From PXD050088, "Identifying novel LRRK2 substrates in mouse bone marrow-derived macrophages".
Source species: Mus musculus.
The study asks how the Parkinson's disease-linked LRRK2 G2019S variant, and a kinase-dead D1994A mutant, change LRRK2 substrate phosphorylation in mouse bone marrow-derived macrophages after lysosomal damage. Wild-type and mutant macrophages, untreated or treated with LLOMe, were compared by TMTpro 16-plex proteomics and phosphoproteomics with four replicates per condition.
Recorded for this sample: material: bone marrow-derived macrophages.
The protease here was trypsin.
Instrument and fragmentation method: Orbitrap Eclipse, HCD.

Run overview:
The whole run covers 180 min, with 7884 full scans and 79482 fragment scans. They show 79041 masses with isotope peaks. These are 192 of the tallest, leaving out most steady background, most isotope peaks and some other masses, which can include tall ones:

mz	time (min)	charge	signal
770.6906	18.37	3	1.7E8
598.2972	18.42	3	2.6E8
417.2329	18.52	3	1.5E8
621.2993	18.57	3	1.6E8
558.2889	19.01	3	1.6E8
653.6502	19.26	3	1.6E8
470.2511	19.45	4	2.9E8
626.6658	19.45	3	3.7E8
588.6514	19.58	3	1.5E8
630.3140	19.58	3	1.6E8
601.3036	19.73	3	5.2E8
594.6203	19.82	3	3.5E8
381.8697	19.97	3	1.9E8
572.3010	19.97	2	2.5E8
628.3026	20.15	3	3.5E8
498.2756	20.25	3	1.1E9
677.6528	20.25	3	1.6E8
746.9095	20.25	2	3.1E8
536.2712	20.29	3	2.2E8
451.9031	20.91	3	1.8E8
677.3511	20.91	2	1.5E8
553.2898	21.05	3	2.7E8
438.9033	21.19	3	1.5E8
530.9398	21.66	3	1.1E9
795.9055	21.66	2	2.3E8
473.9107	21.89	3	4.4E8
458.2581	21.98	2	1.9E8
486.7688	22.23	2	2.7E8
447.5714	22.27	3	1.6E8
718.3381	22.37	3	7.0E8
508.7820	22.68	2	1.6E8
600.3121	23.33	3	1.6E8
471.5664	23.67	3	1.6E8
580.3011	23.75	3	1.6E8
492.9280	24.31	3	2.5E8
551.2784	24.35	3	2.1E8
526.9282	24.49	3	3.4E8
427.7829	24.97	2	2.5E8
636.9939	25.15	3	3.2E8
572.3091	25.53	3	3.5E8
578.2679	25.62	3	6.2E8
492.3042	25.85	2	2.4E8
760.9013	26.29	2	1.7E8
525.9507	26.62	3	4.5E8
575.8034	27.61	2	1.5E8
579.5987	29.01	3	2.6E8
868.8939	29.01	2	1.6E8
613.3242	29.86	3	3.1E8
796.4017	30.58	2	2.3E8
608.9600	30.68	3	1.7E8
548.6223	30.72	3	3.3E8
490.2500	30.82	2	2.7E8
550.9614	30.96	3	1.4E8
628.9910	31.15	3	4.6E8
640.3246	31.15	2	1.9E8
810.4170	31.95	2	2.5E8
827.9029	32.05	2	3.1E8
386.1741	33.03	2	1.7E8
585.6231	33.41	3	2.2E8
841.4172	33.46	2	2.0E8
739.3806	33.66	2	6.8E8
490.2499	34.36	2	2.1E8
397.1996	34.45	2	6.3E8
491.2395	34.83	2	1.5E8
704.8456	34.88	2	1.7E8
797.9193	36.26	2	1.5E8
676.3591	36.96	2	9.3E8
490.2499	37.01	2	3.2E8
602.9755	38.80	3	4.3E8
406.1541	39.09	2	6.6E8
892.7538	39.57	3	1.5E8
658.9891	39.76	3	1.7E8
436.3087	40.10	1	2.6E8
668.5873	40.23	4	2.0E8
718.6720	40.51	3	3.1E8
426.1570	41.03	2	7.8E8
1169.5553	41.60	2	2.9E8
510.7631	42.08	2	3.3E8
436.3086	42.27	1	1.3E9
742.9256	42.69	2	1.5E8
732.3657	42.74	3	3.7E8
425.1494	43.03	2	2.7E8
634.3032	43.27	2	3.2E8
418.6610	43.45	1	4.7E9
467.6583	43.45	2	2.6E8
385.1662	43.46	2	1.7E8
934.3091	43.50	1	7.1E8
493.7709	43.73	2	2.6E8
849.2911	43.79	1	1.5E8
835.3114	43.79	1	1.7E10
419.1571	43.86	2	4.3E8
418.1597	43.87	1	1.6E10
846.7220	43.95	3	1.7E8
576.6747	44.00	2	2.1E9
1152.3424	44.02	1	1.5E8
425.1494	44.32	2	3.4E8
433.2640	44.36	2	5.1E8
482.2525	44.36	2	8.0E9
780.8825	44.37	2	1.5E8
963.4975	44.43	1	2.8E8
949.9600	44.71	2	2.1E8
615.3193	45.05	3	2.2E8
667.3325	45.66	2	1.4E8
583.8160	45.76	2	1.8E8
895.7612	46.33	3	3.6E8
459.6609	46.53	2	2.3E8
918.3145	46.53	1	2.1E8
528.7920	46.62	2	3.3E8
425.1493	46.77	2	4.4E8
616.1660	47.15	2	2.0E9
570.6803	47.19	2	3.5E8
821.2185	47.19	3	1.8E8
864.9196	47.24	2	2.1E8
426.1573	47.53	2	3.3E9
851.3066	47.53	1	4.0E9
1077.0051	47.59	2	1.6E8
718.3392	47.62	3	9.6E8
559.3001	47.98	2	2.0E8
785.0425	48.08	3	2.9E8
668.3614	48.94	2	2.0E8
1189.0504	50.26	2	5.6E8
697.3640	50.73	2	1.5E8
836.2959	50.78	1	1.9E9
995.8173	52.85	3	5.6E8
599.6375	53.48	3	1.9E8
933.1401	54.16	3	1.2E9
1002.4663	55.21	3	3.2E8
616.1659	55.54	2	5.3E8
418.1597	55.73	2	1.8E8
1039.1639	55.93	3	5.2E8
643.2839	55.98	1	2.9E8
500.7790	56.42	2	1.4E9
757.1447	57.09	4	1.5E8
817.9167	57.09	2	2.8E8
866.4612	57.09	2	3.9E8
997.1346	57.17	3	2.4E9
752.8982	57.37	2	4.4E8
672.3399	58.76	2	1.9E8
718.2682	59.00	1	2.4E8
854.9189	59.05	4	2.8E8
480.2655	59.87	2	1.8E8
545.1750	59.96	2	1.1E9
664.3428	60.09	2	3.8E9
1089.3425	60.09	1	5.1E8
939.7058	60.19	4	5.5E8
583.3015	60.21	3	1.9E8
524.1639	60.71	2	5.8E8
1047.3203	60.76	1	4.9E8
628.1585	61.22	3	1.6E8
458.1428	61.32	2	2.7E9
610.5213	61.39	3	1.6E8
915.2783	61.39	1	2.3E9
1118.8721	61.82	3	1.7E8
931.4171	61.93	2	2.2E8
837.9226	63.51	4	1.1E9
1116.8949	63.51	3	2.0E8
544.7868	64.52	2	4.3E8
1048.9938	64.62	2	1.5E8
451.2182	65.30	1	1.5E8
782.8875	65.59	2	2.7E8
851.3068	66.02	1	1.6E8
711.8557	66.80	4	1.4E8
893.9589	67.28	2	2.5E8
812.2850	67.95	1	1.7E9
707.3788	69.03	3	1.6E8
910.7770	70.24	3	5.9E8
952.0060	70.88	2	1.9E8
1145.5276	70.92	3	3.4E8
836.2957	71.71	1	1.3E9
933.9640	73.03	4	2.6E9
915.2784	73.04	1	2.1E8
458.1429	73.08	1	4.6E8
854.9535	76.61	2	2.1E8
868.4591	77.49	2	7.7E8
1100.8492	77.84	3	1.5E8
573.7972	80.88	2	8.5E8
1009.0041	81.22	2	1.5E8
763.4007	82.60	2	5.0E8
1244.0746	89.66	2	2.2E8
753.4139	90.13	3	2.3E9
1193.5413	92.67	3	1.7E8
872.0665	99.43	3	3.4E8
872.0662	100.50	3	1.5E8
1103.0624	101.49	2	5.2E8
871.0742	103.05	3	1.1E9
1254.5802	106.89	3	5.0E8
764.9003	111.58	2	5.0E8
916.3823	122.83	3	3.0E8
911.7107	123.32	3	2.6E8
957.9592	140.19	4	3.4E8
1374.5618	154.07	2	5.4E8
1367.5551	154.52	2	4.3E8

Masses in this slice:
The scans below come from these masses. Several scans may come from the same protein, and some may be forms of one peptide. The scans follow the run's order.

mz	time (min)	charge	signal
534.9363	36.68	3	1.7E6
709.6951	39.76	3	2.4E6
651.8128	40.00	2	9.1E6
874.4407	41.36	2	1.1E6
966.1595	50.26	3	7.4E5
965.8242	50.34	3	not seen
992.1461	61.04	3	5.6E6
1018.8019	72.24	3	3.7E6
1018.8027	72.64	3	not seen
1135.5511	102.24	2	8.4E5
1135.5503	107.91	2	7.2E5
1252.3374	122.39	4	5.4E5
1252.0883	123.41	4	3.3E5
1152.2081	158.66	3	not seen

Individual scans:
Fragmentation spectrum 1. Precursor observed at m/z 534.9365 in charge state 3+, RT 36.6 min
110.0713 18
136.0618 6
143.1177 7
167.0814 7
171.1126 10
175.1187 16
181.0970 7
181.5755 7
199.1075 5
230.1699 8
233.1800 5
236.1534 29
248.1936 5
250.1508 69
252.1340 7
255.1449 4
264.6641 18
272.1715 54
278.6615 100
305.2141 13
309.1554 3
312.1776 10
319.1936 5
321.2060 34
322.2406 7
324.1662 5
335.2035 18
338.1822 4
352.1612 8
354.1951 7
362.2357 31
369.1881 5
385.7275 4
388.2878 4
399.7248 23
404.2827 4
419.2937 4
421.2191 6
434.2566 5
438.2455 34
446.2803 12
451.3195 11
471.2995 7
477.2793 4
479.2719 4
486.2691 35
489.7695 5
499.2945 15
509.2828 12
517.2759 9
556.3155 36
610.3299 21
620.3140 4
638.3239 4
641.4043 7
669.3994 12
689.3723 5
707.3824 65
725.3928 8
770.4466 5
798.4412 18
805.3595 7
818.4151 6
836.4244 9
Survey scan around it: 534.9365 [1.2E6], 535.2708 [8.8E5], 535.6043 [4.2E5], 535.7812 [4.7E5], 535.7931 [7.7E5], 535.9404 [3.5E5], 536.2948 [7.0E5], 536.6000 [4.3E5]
Putative peptide: [TMTpro]-GHGLEPTAPS[Phospho]PR
Certainty: 95%
Source protein: Proline-rich protein 12 (Prr12, E9PYL2)
Identified fragments: 110.0713 (imm H); 143.1177 (int. GL-CO); 171.1126 (int. GL); 175.1187 (y(1)); 181.0970 (int. PT-H2O); 199.1075 (int. PT); 250.1508 (b(2)^2); 255.1449 (y(2)-NH3); 272.1715 (y(2)); 278.6615 (b(3)^2); 305.2141 (cleaved tag); 335.2035 (b(4)^2); 354.1951 (y(7)-H3PO4^2); 362.2357 (b(1)); 399.7248 (b(5)^2); 438.2455 (y(4)-H3PO4); 471.2995 (a(2)); 489.7695 (b(7)-H2O^2); 499.2945 (b(2)); 509.2828 (y(5)-H3PO4); 556.3155 (b(3)); 610.3299 (y(6)-H3PO4); 641.4043 (a(4)); 669.3994 (b(4)); 707.3824 (y(7)-H3PO4); 770.4466 (a(5)); 798.4412 (b(5)); 805.3595 (y(7)); 836.4244 (y(8)-H3PO4)

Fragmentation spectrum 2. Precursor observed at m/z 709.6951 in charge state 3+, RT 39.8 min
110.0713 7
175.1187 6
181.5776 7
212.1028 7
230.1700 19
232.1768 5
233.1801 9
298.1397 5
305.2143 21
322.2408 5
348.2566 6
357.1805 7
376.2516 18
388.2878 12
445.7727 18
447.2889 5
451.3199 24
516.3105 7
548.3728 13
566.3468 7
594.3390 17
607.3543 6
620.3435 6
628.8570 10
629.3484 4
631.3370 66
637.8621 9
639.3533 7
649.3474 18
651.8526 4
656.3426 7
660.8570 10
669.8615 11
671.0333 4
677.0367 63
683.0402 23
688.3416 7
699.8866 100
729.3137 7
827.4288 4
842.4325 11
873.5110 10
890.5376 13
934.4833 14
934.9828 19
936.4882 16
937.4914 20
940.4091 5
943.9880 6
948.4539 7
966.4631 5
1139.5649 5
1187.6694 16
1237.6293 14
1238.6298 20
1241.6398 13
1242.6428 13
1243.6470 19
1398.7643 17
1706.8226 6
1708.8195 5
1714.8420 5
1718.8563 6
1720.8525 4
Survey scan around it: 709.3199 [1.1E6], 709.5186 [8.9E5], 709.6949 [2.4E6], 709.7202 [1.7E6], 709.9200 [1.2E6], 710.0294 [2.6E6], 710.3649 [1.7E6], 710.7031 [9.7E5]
Putative peptide: [TMTpro]-AAS[Phospho]DPNPAEPARDK[TMTpro]
Certainty: 99%
Source protein: Methyltransferase-like protein 22 (Mettl22, Q8R1C6)
Identified fragments: 212.1028 (int. PN); 298.1397 (int. PAE); 305.2143 (cleaved tag); 348.2566 (a(1)); 376.2516 (b(1)); 445.7727 (y(5)^2); 447.2889 (b(2)); 451.3199 (y(1)); 516.3105 (b(3)-H3PO4); 566.3468 (y(2)); 594.3390 (y(8)^2); 631.3370 (b(4)-H3PO4); 677.0367 (prec-H3PO4^3); 699.8866 (y(10)^2); 729.3137 (b(4)); 827.4288 (y(13)-H3PO4^2); 842.4325 (b(6)-H3PO4); 873.5110 (y(5)-NH3); 890.5376 (y(5)); 940.4091 (b(6)); 1139.5649 (b(9)-H3PO4); 1187.6694 (y(8)); 1398.7643 (y(10))

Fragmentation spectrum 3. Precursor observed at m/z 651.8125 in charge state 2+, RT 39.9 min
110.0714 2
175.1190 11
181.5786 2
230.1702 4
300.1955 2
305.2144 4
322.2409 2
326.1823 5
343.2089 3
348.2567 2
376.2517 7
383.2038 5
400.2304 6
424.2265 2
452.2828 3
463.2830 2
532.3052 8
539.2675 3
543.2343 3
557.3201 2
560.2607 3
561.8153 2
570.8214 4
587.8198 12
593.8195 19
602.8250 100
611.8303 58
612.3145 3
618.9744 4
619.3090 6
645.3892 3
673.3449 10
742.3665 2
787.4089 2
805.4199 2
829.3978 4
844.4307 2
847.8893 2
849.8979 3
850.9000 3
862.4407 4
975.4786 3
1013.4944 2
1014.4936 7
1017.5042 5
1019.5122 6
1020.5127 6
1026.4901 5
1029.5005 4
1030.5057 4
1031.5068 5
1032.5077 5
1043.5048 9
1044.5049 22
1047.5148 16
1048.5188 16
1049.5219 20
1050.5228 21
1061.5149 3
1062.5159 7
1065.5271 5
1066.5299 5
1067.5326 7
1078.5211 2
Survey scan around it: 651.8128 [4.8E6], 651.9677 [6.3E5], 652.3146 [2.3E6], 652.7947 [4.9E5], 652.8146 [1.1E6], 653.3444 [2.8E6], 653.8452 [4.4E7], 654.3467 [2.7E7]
Putative peptide: [TMTpro]-ASS[Phospho]LC[Carbamidomethyl]GPAR
Certainty: 98%
Source protein: Rho GTPase-activating protein 27 (Arhgap27, A2AB59)
Identified fragments: 175.1190 (y(1)); 305.2144 (cleaved tag); 326.1823 (y(3)-NH3); 343.2089 (y(3)); 348.2567 (a(1)); 376.2517 (b(1)); 383.2038 (y(4)-NH3); 400.2304 (y(4)); 463.2830 (b(2)); 532.3052 (b(3)-H3PO4); 543.2343 (y(5)-NH3); 560.2607 (y(5)); 602.8250 (prec-H3PO4^2); 645.3892 (b(4)-H3PO4); 673.3449 (y(6)); 742.3665 (y(7)-H3PO4); 805.4199 (b(5)-H3PO4); 829.3978 (y(8)-H3PO4); 862.4407 (b(6)-H3PO4)

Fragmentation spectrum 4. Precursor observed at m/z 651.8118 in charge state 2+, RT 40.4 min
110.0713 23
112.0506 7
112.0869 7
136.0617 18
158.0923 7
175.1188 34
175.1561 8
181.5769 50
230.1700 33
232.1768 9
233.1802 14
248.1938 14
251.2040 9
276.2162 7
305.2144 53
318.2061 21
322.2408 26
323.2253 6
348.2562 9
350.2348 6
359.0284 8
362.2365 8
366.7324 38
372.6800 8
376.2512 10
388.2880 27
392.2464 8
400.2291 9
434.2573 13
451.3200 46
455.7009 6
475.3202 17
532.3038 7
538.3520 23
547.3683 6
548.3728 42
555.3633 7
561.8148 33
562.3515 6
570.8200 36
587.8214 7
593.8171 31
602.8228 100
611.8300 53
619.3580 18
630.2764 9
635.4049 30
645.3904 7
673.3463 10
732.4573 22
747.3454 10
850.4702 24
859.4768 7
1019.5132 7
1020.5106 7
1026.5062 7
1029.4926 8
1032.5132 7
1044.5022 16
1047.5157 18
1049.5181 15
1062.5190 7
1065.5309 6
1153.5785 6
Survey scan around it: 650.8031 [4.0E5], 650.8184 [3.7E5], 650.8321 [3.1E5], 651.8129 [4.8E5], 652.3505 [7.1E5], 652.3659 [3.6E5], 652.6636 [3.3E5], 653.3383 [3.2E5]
Same precursor as scan 3 and at about the same time. Recurring here: scan 3's b(1), y(1), y(4) and y(6).
Putative peptide: [TMTpro]-ASS[Phospho]LC[Carbamidomethyl]GPAR
Certainty: 55%
Alternatives: [TMTpro]-AS[Phospho]SLC[Carbamidomethyl]GPAR 45%
Positional isomers that this scan does not fully resolve.
Source protein: Rho GTPase-activating protein 27 (Arhgap27, A2AB59)
Identified fragments (top candidate): 112.0869 (imm R-NH3); 158.0923 (y(1)-NH3); 175.1188 (y(1)); 305.2144 (cleaved tag); 348.2562 (a(1)); 376.2512 (b(1)); 400.2291 (y(4)); 532.3038 (b(3)-H3PO4); 602.8228 (prec-H3PO4^2); 630.2764 (b(3)); 645.3904 (b(4)-H3PO4); 673.3463 (y(6))

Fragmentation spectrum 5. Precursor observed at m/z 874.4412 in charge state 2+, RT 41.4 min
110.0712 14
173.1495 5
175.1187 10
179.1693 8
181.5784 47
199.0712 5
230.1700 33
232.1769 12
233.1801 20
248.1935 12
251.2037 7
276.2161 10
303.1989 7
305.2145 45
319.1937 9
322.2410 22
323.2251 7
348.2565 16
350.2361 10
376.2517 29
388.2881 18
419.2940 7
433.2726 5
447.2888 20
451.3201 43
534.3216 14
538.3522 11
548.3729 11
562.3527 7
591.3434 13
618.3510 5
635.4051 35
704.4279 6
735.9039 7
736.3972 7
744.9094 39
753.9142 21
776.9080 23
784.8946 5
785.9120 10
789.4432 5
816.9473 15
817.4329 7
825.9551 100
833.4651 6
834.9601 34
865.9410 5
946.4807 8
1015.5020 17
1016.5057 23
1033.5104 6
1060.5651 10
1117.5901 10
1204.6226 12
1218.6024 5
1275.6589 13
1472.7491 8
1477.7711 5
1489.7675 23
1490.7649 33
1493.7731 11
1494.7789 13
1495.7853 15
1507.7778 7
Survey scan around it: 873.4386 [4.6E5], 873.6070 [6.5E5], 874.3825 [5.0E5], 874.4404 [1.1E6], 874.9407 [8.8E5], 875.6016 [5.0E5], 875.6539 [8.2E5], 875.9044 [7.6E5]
Putative peptide: [TMTpro]-AASGPEES[Phospho]PSK[TMTpro]
Certainty: 99%
Source protein: Proline-rich protein 14 (Prr14, Q7TPN9)
Identified fragments: 305.2145 (cleaved tag); 348.2565 (a(1)); 376.2517 (b(1)); 419.2940 (a(2)); 447.2888 (b(2)); 451.3201 (y(1)); 534.3216 (b(3)); 538.3522 (y(2)); 591.3434 (b(4)); 635.4051 (y(3)); 704.4279 (y(4)-H3PO4); 789.4432 (a(6)); 817.4329 (b(6)); 833.4651 (y(5)-H3PO4); 946.4807 (b(7)); 1015.5020 (b(8)-H3PO4)

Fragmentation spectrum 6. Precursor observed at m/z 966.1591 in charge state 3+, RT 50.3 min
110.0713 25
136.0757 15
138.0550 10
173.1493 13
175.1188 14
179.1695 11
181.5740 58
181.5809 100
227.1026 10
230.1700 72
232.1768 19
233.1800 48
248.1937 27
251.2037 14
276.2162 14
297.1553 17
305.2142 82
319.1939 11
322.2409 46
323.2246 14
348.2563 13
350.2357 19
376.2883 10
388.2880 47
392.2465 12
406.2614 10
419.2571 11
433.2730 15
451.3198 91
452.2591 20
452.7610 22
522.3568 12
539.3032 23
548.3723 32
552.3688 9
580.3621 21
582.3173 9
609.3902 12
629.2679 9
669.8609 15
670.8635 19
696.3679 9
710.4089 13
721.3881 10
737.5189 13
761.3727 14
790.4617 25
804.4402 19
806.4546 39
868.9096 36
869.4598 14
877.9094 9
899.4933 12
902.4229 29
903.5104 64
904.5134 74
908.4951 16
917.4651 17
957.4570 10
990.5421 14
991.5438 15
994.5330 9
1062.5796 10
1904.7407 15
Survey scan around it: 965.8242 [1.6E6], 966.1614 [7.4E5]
Putative peptide: [TMTpro]-K[TMTpro]S[Phospho]SQDSDTPAQASPPEEK[TMTpro] as its M+2 isotope
Certainty: 75%
Alternatives: [TMTpro]-K[TMTpro]SSQDS[Phospho]DTPAQASPPEEK[TMTpro] as its M+2 isotope 10%; [TMTpro]-K[TMTpro]SS[Phospho]QDSDTPAQASPPEEK[TMTpro] as its M+2 isotope 10%
Positional isomers that this scan does not fully resolve.
Source protein: Rho GTPase-activating protein 27 (Arhgap27, A2AB59)
Identified fragments (top candidate): 297.1553 (int. PAQ); 305.2142 (cleaved tag); 451.3198 (y(1)); 452.2591 (y(5)^2); 452.7610 (b(2)^2); 580.3621 (y(2)); 669.8609 (b(7)-H3PO4^2); 737.5189 (b(1)); 806.4546 (y(4)); 903.5104 (y(5)); 904.5134 (b(2)); 990.5421 (y(6)); 991.5438 (b(3))

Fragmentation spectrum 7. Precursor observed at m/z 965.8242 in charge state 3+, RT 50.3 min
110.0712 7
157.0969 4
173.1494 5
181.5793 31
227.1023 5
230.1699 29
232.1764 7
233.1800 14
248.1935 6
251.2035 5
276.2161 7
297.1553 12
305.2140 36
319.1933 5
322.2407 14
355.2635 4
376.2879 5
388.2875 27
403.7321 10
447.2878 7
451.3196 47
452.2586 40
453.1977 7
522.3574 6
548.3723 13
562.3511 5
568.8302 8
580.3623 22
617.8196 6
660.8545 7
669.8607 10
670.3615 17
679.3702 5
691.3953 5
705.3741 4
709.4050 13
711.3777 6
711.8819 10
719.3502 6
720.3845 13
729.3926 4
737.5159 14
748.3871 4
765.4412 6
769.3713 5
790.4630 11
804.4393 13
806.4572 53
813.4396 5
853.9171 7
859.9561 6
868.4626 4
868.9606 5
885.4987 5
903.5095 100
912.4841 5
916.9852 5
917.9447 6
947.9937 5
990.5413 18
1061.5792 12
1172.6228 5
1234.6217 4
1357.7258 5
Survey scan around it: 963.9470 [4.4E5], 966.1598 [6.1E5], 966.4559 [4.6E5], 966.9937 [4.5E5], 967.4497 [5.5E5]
Putative peptide: [TMTpro]-K[TMTpro]SS[Phospho]QDSDTPAQASPPEEK[TMTpro] as its M+1 isotope
Certainty: 70%
Alternatives: [TMTpro]-K[TMTpro]S[Phospho]SQDSDTPAQASPPEEK[TMTpro] as its M+1 isotope 25%
Positional isomers that this scan does not fully resolve.
Source protein: Rho GTPase-activating protein 27 (Arhgap27, A2AB59)
Identified fragments (top candidate): 227.1023 (int. PE); 297.1553 (int. PAQ); 305.2140 (cleaved tag); 403.7321 (y(4)^2); 447.2878 (b(3)-H3PO4^2); 451.3196 (y(1)); 452.2586 (y(5)^2); 453.1977 (int. PPEE); 562.3511 (y(2)-H2O); 568.8302 (b(5)-H3PO4^2); 580.3623 (y(2)); 617.8196 (b(5)^2); 669.8607 (b(7)-H3PO4^2); 670.3615 (y(10)-H2O^2); 679.3702 (y(10)^2); 691.3953 (y(3)-H2O); 709.4050 (y(3)); 720.3845 (b(8)-H3PO4^2); 737.5159 (b(1)); 769.3713 (b(8)^2); 806.4572 (y(4)); 868.4626 (b(11)-H3PO4^2); 868.9606 (b(11)-H3PO4^2 M+1); 885.4987 (y(5)-H2O); 903.5095 (y(5)); 990.5413 (y(6)); 1061.5792 (y(7)); 1234.6217 (b(5)); 1357.7258 (y(10))

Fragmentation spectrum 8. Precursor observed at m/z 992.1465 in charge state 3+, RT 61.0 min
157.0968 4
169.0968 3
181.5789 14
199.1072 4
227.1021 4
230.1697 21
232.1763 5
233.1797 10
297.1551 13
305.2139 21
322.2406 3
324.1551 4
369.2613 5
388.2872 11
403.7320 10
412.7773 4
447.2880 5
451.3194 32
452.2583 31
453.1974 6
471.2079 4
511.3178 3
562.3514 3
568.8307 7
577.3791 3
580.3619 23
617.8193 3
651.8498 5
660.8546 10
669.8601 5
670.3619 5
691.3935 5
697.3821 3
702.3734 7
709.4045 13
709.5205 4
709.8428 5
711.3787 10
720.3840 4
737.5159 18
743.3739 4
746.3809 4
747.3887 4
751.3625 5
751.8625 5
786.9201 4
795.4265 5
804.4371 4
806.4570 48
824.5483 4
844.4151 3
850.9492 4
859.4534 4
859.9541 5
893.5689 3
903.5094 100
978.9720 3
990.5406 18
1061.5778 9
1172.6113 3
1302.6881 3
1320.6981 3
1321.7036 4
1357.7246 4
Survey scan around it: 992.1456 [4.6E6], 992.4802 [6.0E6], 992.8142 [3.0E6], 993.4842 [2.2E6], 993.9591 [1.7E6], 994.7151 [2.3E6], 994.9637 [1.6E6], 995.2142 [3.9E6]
Putative peptide: [TMTpro]-K[TMTpro]SS[Phospho]QDSDT[Phospho]PAQASPPEEK[TMTpro]
Certainty: 75%
Alternatives: [TMTpro]-K[TMTpro]SS[Phospho]QDS[Phospho]DTPAQASPPEEK[TMTpro] 20%
Positional isomers that this scan does not fully resolve.
Source protein: Rho GTPase-activating protein 27 (Arhgap27, A2AB59)
Identified fragments (top candidate): 169.0968 (int. PA); 199.1072 (int. PE-CO); 227.1021 (int. PE); 297.1551 (int. PAQ); 305.2139 (cleaved tag); 324.1551 (int. PPE); 369.2613 (b(1)^2); 403.7320 (y(4)^2); 412.7773 (b(2)^2); 447.2880 (b(3)-H3PO4^2); 451.3194 (y(1)); 452.2583 (y(5)^2); 453.1974 (int. PPEE); 511.3178 (b(4)-H3PO4^2); 562.3514 (y(2)-H2O); 568.8307 (b(5)-H3PO4^2); 580.3619 (y(2)); 617.8193 (b(5)^2); 669.8601 (b(7)-H3PO4^2); 670.3619 (y(10)-H2O^2); 691.3935 (y(3)-H2O); 709.4045 (y(3)); 709.5205 (a(1)); 709.8428 (b(7)-H2O^2); 737.5159 (b(1)); 806.4570 (y(4)); 824.5483 (b(2)); 844.4151 (b(10)-H3PO4^2); 893.5689 (b(3)-H3PO4); 903.5094 (y(5)); 990.5406 (y(6)); 1061.5778 (y(7)); 1172.6113 (y(8)-NH3); 1357.7246 (y(10))

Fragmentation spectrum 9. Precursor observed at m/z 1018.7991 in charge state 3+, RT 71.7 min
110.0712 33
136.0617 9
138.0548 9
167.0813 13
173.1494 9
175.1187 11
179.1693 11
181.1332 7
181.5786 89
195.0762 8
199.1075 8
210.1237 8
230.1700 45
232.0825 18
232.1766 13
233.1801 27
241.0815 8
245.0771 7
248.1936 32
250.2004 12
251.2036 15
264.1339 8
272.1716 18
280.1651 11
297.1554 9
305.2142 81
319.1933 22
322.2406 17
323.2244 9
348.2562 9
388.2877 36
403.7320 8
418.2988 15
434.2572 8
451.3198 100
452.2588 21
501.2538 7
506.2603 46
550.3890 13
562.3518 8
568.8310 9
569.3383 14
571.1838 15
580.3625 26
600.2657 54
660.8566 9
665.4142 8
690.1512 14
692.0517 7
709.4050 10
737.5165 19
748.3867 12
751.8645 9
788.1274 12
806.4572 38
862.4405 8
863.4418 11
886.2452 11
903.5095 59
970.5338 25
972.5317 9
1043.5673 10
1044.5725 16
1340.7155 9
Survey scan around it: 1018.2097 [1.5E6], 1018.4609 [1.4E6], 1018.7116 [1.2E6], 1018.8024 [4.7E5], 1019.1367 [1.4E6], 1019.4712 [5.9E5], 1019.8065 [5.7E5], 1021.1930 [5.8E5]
Putative peptide: [TMTpro]-K[TMTpro]SS[Phospho]QDSDT[Phospho]PAQAS[Phospho]PPEEK[TMTpro]
Certainty: 40%
Alternatives: [TMTpro]-K[TMTpro]S[Phospho]SQDSDT[Phospho]PAQAS[Phospho]PPEEK[TMTpro] 25%; [TMTpro]-K[TMTpro]SS[Phospho]QDS[Phospho]DTPAQAS[Phospho]PPEEK[TMTpro] 10%; [TMTpro]-K[TMTpro]S[Phospho]SQDS[Phospho]DTPAQAS[Phospho]PPEEK[TMTpro] 5%
Positional isomers that this scan does not fully resolve.
Source protein: Rho GTPase-activating protein 27 (Arhgap27, A2AB59)
Identified fragments (top candidate): 297.1554 (int. PAQ); 305.2142 (cleaved tag); 403.7320 (y(4)^2); 451.3198 (y(1)); 452.2588 (y(5)^2); 562.3518 (y(2)-H2O); 568.8310 (b(5)-H3PO4^2); 580.3625 (y(2)); 709.4050 (y(3)); 737.5165 (b(1)); 806.4572 (y(4)); 903.5095 (y(5)); 972.5317 (y(6)-H3PO4); 1043.5673 (y(7)-H3PO4)

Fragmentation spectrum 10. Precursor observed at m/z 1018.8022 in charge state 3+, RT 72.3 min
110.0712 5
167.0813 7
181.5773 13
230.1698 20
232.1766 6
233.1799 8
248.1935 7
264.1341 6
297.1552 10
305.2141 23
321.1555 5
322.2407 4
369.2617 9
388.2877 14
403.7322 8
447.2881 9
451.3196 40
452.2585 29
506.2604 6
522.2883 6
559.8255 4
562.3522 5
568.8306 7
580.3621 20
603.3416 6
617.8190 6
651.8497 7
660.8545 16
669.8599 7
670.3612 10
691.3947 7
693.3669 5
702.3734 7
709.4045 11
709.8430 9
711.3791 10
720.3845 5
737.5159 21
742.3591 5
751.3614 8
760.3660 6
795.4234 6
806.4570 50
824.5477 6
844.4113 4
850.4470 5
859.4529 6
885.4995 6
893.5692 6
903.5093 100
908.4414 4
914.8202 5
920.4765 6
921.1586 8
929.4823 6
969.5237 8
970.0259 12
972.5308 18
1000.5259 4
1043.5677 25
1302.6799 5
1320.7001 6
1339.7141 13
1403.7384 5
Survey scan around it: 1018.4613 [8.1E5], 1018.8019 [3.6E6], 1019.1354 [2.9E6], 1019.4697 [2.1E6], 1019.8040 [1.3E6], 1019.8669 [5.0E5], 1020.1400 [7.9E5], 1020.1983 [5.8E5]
Putative peptide: [TMTpro]-K[TMTpro]SS[Phospho]QDSDT[Phospho]PAQAS[Phospho]PPEEK[TMTpro]
Certainty: 70%
Alternatives: [TMTpro]-K[TMTpro]SS[Phospho]QDS[Phospho]DTPAQAS[Phospho]PPEEK[TMTpro] 20%
Positional isomers that this scan does not fully resolve.
Source protein: Rho GTPase-activating protein 27 (Arhgap27, A2AB59)
Identified fragments (top candidate): 297.1552 (int. PAQ); 305.2141 (cleaved tag); 369.2617 (b(1)^2); 403.7322 (y(4)^2); 447.2881 (b(3)-H3PO4^2); 451.3196 (y(1)); 452.2585 (y(5)^2); 522.2883 (y(7)-H3PO4^2); 562.3522 (y(2)-H2O); 568.8306 (b(5)-H3PO4^2); 580.3621 (y(2)); 617.8190 (b(5)^2); 669.8599 (b(7)-H3PO4^2); 670.3612 (y(10)-H3PO4^2); 691.3947 (y(3)-H2O); 709.4045 (y(3)); 709.8430 (b(7)-H2O^2); 737.5159 (b(1)); 760.3660 (b(8)-H3PO4^2); 806.4570 (y(4)); 824.5477 (b(2)); 844.4113 (b(10)-H3PO4^2); 885.4995 (y(5)-H2O); 893.5692 (b(3)-H3PO4); 903.5093 (y(5)); 908.4414 (b(11)-H3PO4^2); 972.5308 (y(6)-H3PO4); 1043.5677 (y(7)-H3PO4); 1339.7141 (y(10)-H3PO4)

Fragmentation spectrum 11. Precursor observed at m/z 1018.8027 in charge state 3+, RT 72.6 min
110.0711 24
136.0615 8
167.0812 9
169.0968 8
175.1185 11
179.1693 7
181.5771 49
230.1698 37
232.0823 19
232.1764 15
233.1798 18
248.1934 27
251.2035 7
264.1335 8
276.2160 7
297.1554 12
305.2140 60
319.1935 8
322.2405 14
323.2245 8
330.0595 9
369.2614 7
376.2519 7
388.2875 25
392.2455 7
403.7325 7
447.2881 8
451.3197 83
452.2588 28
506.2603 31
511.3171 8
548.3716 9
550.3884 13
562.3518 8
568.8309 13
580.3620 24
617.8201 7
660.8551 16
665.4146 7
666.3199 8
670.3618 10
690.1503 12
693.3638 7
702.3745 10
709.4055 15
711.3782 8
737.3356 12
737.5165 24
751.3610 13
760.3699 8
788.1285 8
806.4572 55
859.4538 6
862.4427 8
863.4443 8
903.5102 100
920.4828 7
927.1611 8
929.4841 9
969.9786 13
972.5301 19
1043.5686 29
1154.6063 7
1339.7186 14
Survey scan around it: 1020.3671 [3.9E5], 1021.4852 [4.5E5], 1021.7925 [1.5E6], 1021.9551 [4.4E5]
Putative peptide: [TMTpro]-K[TMTpro]SS[Phospho]QDSDT[Phospho]PAQAS[Phospho]PPEEK[TMTpro]
Certainty: 55%
Alternatives: [TMTpro]-K[TMTpro]S[Phospho]SQDSDT[Phospho]PAQAS[Phospho]PPEEK[TMTpro] 20%; [TMTpro]-K[TMTpro]SS[Phospho]QDS[Phospho]DTPAQAS[Phospho]PPEEK[TMTpro] 15%; [TMTpro]-K[TMTpro]S[Phospho]SQDS[Phospho]DTPAQAS[Phospho]PPEEK[TMTpro] 5%
Positional isomers that this scan does not fully resolve.
Source protein: Rho GTPase-activating protein 27 (Arhgap27, A2AB59)
Identified fragments (top candidate): 169.0968 (int. PA); 297.1554 (int. PAQ); 305.2140 (cleaved tag); 369.2614 (b(1)^2); 403.7325 (y(4)^2); 447.2881 (b(3)-H3PO4^2); 451.3197 (y(1)); 452.2588 (y(5)^2); 511.3171 (b(4)-H3PO4^2); 562.3518 (y(2)-H2O); 568.8309 (b(5)-H3PO4^2); 580.3620 (y(2)); 617.8201 (b(5)^2); 670.3618 (y(10)-H3PO4^2); 709.4055 (y(3)); 737.5165 (b(1)); 760.3699 (b(8)-H3PO4^2); 806.4572 (y(4)); 903.5102 (y(5)); 972.5301 (y(6)-H3PO4); 1043.5686 (y(7)-H3PO4); 1339.7186 (y(10)-H3PO4)

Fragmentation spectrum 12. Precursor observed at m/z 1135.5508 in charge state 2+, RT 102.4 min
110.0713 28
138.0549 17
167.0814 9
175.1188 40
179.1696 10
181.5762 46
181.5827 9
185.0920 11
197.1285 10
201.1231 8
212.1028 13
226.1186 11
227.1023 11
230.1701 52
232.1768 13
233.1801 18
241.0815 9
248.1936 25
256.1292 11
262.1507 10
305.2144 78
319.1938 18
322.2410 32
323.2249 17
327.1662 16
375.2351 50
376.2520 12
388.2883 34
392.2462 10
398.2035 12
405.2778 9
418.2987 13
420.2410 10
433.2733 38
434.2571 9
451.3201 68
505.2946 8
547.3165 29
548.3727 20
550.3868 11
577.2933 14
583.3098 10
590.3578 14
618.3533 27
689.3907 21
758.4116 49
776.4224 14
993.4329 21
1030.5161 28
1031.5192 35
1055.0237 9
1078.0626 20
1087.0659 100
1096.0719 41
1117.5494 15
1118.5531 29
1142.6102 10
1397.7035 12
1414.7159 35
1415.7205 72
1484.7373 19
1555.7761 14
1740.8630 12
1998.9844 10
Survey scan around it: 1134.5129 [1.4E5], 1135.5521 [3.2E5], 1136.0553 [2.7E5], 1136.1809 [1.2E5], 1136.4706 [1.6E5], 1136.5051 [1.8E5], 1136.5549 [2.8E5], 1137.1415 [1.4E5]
Putative peptide: [TMTpro]-QNAAS[Phospho]PSLSPGGLESDLSR
Certainty: 98%
Source protein: Rho GTPase-activating protein 27 (Arhgap27, A2AB59)
Identified fragments: 175.1188 (y(1)); 212.1028 (int. PGG); 262.1507 (y(2)); 305.2144 (cleaved tag); 375.2351 (y(3)); 405.2778 (a(1)); 433.2733 (b(1)); 547.3165 (b(2)); 577.2933 (y(5)); 590.3578 (a(3)); 618.3533 (b(3)); 689.3907 (b(4)); 758.4116 (b(5)-H3PO4); 1030.5161 (y(10)); 1031.5192 (y(10) M+1); 1117.5494 (y(11)); 1142.6102 (b(9)-H3PO4); 1397.7035 (y(14)-NH3); 1414.7159 (y(14))

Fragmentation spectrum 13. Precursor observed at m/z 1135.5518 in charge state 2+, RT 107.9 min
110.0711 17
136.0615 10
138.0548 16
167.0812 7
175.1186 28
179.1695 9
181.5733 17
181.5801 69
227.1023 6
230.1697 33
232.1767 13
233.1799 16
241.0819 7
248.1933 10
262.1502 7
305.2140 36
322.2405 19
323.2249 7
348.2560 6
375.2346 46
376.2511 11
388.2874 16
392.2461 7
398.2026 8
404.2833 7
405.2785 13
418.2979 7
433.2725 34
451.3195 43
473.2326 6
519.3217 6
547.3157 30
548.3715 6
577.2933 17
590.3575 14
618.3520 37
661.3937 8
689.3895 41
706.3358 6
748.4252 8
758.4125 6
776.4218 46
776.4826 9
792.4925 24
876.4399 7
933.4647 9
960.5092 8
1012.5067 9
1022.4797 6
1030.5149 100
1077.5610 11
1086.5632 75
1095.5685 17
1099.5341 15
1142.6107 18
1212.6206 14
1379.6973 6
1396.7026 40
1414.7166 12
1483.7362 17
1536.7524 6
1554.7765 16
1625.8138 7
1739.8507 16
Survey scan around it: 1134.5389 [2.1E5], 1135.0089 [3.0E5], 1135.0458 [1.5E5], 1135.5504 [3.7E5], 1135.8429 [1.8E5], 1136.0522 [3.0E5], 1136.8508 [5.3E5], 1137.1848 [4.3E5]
The same precursor as scan 12, but 6 min later. A modification may sit on another residue here, which would move the fragments between the two sites. Shared peaks include that scan's b(2), b(3), b(4), y(1), y(2), y(3), y(5) and y(10).
Putative peptide: [TMTpro]-QNAASPSLS[Phospho]PGGLESDLSR
Certainty: 99%
Source protein: Rho GTPase-activating protein 27 (Arhgap27, A2AB59)
Identified fragments: 175.1186 (y(1)); 262.1502 (y(2)); 305.2140 (cleaved tag); 375.2346 (y(3)); 405.2785 (a(1)); 433.2725 (b(1)); 473.2326 (y(4)-NH3); 519.3217 (a(2)); 547.3157 (b(2)); 577.2933 (y(5)); 590.3575 (a(3)); 618.3520 (b(3)); 661.3937 (a(4)); 689.3895 (b(4)); 706.3358 (y(6)); 748.4252 (a(5)); 758.4125 (b(5)-H2O); 776.4218 (b(5)); 876.4399 (y(8)); 933.4647 (y(9)); 960.5092 (b(7)); 1012.5067 (y(10)-H2O); 1030.5149 (y(10)); 1086.5632 (prec-H3PO4^2); 1099.5341 (y(11)-H3PO4); 1142.6107 (b(9)-H3PO4); 1212.6206 (y(12)-H3PO4); 1396.7026 (y(14)-H3PO4); 1483.7362 (y(15)-H3PO4); 1554.7765 (y(16)-H3PO4); 1625.8138 (y(17)-H3PO4); 1739.8507 (y(18)-H3PO4)

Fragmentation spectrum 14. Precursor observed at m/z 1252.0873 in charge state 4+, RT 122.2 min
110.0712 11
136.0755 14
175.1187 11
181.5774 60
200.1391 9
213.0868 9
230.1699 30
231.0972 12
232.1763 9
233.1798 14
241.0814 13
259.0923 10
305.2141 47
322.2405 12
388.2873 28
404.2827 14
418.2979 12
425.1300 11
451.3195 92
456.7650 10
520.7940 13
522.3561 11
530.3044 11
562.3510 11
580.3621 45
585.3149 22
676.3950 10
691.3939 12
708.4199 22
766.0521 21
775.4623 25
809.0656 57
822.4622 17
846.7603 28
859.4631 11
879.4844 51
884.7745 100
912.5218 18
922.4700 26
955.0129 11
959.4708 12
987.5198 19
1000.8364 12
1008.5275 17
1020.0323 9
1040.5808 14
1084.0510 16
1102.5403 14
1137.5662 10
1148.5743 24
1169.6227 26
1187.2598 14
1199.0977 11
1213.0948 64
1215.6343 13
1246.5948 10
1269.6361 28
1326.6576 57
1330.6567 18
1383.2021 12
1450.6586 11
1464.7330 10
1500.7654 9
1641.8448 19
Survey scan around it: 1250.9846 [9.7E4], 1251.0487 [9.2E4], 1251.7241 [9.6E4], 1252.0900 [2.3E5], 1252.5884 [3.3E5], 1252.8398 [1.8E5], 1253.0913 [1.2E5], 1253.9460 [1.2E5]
Putative peptide: [TMTpro]-LARGEK[TMTpro]EEEEEEEEEINIYAVTEEES[Phospho]DEEGNQEK[TMTpro]
Certainty: 75%
Alternatives: [TMTpro]-LARGEK[TMTpro]EEEEEEEEEINIYAVT[Phospho]EEESDEEGNQEK[TMTpro] 20%
Positional isomers that this scan does not fully resolve.
Source protein: Pre-mRNA-splicing factor ISY1 homolog (Isy1, Q69ZQ2)
Identified fragments (top candidate): 136.0755 (imm Y); 213.0868 (int. TE-H2O); 231.0972 (int. TE); 241.0814 (int. EE-H2O); 259.0923 (int. EE); 305.2141 (cleaved tag); 418.2979 (b(1)); 451.3195 (y(1)); 562.3510 (y(2)-H2O); 580.3621 (y(2)); 691.3939 (y(3)-NH3); 708.4199 (y(3)); 766.0521 (b(14)^3); 809.0656 (b(15)^3); 822.4622 (y(4)); 846.7603 (b(16)^3); 879.4844 (y(5)); 884.7745 (b(17)^3); 922.4700 (b(18)^3); 955.0129 (b(11)^2); 1008.5275 (y(6)); 1084.0510 (b(13)^2); 1137.5662 (y(7)); 1148.5743 (b(14)^2); 1213.0948 (b(15)^2); 1269.6361 (b(16)^2); 1326.6576 (b(17)^2); 1383.2021 (b(18)^2); 1450.6586 (y(10)-H3PO4); 1464.7330 (b(19)^2)

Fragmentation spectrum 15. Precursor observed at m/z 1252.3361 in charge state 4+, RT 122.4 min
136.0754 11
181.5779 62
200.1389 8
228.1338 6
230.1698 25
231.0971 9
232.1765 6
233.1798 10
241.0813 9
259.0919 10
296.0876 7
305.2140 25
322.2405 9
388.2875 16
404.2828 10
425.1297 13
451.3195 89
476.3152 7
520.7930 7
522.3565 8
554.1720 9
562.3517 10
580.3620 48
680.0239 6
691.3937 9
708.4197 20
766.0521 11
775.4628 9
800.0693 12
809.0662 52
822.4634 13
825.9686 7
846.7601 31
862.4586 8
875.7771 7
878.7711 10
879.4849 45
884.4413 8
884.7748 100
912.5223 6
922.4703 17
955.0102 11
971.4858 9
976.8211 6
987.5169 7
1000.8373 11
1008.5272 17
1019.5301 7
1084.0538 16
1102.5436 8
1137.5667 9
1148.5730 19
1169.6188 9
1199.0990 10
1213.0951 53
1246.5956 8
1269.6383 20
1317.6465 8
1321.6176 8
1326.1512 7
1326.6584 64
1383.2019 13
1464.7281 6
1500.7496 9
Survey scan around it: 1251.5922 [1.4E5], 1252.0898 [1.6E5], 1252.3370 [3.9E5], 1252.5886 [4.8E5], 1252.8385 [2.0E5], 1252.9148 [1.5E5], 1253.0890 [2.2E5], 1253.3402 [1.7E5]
Putative peptide: [TMTpro]-LARGEK[TMTpro]EEEEEEEEEINIYAVTEEES[Phospho]DEEGNQEK[TMTpro] as its M+1 isotope
Certainty: 80%
Alternatives: [TMTpro]-LARGEK[TMTpro]EEEEEEEEEINIYAVT[Phospho]EEESDEEGNQEK[TMTpro] as its M+1 isotope 10%
Positional isomers that this scan does not fully resolve.
Source protein: Pre-mRNA-splicing factor ISY1 homolog (Isy1, Q69ZQ2)
Identified fragments (top candidate): 136.0754 (imm Y); 200.1389 (int. IN-CO); 228.1338 (int. IN); 231.0971 (int. TE); 241.0813 (int. EE-H2O); 259.0919 (int. EE); 305.2140 (cleaved tag); 451.3195 (y(1)); 562.3517 (y(2)-H2O); 580.3620 (y(2)); 680.0239 (b(12)^3); 691.3937 (y(3)-NH3); 708.4197 (y(3)); 766.0521 (b(14)^3); 809.0662 (b(15)^3); 822.4634 (y(4)); 825.9686 (b(9)^2); 846.7601 (b(16)^3); 862.4586 (y(5)-NH3); 879.4849 (y(5)); 884.7748 (b(17)^3); 922.4703 (b(18)^3); 955.0102 (b(11)^2); 976.8211 (b(19)^3); 1008.5272 (y(6)); 1019.5301 (b(12)^2); 1084.0538 (b(13)^2); 1137.5667 (y(7)); 1148.5730 (b(14)^2); 1213.0951 (b(15)^2); 1269.6383 (b(16)^2); 1317.6465 (b(17)-H2O^2); 1321.6176 (y(9)-H3PO4); 1326.6584 (b(17)^2); 1383.2019 (b(18)^2); 1464.7281 (b(19)^2)

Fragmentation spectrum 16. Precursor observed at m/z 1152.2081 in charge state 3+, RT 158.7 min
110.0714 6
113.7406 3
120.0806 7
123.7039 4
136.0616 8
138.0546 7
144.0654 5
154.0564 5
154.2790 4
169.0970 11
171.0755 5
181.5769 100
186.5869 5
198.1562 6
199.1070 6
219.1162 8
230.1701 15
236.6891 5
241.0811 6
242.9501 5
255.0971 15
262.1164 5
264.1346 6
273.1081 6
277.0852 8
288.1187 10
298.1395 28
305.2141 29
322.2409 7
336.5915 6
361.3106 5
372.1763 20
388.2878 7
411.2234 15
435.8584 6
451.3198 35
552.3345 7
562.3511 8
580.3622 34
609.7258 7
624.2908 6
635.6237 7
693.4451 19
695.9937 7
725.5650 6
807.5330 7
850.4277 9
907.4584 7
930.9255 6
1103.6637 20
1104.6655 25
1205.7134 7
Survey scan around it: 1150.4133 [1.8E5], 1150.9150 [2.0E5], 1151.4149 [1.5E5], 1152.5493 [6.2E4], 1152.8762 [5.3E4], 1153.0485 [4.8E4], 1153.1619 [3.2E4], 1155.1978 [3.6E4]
Putative peptide: [Acetyl]-TEVLDLHGQDSDGGSEEM[Oxidation]VLT[Phospho]PAELIEK[TMTpro]
Certainty: 50%
Alternatives: [Acetyl]-TEVLDLHGQDS[Phospho]DGGSEEM[Oxidation]VLTPAELIEK[TMTpro] 20%; [Acetyl]-TEVLDLHGQDSDGGS[Phospho]EEM[Oxidation]VLTPAELIEK[TMTpro] 15%
Positional isomers that this scan does not fully resolve.
Source protein: DNA replication complex GINS protein SLD5 (Gins4, Q99LZ3)
Identified fragments (top candidate): 110.0714 (imm H); 144.0654 (b(1)); 255.0971 (b(2)-H2O); 273.1081 (b(2)); 298.1395 (int. PAE); 305.2141 (cleaved tag); 372.1763 (b(3)); 411.2234 (int. PAEL); 451.3198 (y(1)); 552.3345 (y(7)^2); 562.3511 (y(2)-H2O); 580.3622 (y(2)); 693.4451 (y(3)); 850.4277 (b(7)); 907.4584 (b(8)); 1103.6637 (y(7)); 1104.6655 (y(7) M+1)

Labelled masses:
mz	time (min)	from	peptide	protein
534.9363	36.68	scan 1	[TMTpro]-GHGLEPTAPS[Phospho]PR	Prr12
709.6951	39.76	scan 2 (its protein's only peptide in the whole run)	[TMTpro]-AAS[Phospho]DPNPAEPARDK[TMTpro]	Mettl22 (rests on one peptide)
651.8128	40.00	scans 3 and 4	[TMTpro]-ASS[Phospho]LC[Carbamidomethyl]GPAR	Arhgap27
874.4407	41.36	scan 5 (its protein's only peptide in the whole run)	[TMTpro]-AASGPEES[Phospho]PSK[TMTpro]	Prr14 (rests on one peptide)
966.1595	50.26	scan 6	[TMTpro]-K[TMTpro]S[Phospho]SQDSDTPAQASPPEEK[TMTpro] as its M+2 isotope (site uncertain)	Arhgap27
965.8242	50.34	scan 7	[TMTpro]-K[TMTpro]SS[Phospho]QDSDTPAQASPPEEK[TMTpro] as its M+1 isotope (site uncertain)	Arhgap27
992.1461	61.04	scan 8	[TMTpro]-K[TMTpro]SS[Phospho]QDSDT[Phospho]PAQASPPEEK[TMTpro] (site uncertain)	Arhgap27
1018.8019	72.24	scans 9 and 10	[TMTpro]-K[TMTpro]SS[Phospho]QDSDT[Phospho]PAQAS[Phospho]PPEEK[TMTpro] (site uncertain)	Arhgap27
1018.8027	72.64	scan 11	[TMTpro]-K[TMTpro]SS[Phospho]QDSDT[Phospho]PAQAS[Phospho]PPEEK[TMTpro] (site uncertain)	Arhgap27
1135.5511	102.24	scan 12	[TMTpro]-QNAAS[Phospho]PSLSPGGLESDLSR	Arhgap27
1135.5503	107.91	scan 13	[TMTpro]-QNAASPSLS[Phospho]PGGLESDLSR	Arhgap27
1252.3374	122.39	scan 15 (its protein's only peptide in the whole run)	[TMTpro]-LARGEK[TMTpro]EEEEEEEEEINIYAVTEEES[Phospho]DEEGNQEK[TMTpro] as its M+1 isotope (site uncertain)	Isy1 (rests on one peptide)
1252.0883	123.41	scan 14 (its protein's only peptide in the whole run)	[TMTpro]-LARGEK[TMTpro]EEEEEEEEEINIYAVTEEES[Phospho]DEEGNQEK[TMTpro] (site uncertain)	Isy1 (rests on one peptide)
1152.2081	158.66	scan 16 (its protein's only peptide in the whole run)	[Acetyl]-TEVLDLHGQDSDGGSEEM[Oxidation]VLT[Phospho]PAELIEK[TMTpro] (site uncertain)	Gins4 (rests on one peptide)

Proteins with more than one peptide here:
- Scans 3, 4, 6, 7, 8, 9, 10, 11, 12 and 13: 3 peptides of Rho GTPase-activating protein 27 (Arhgap27, A2AB59). These scans cover residues 116-124, 457-474 and 628-646 of its 869 residues.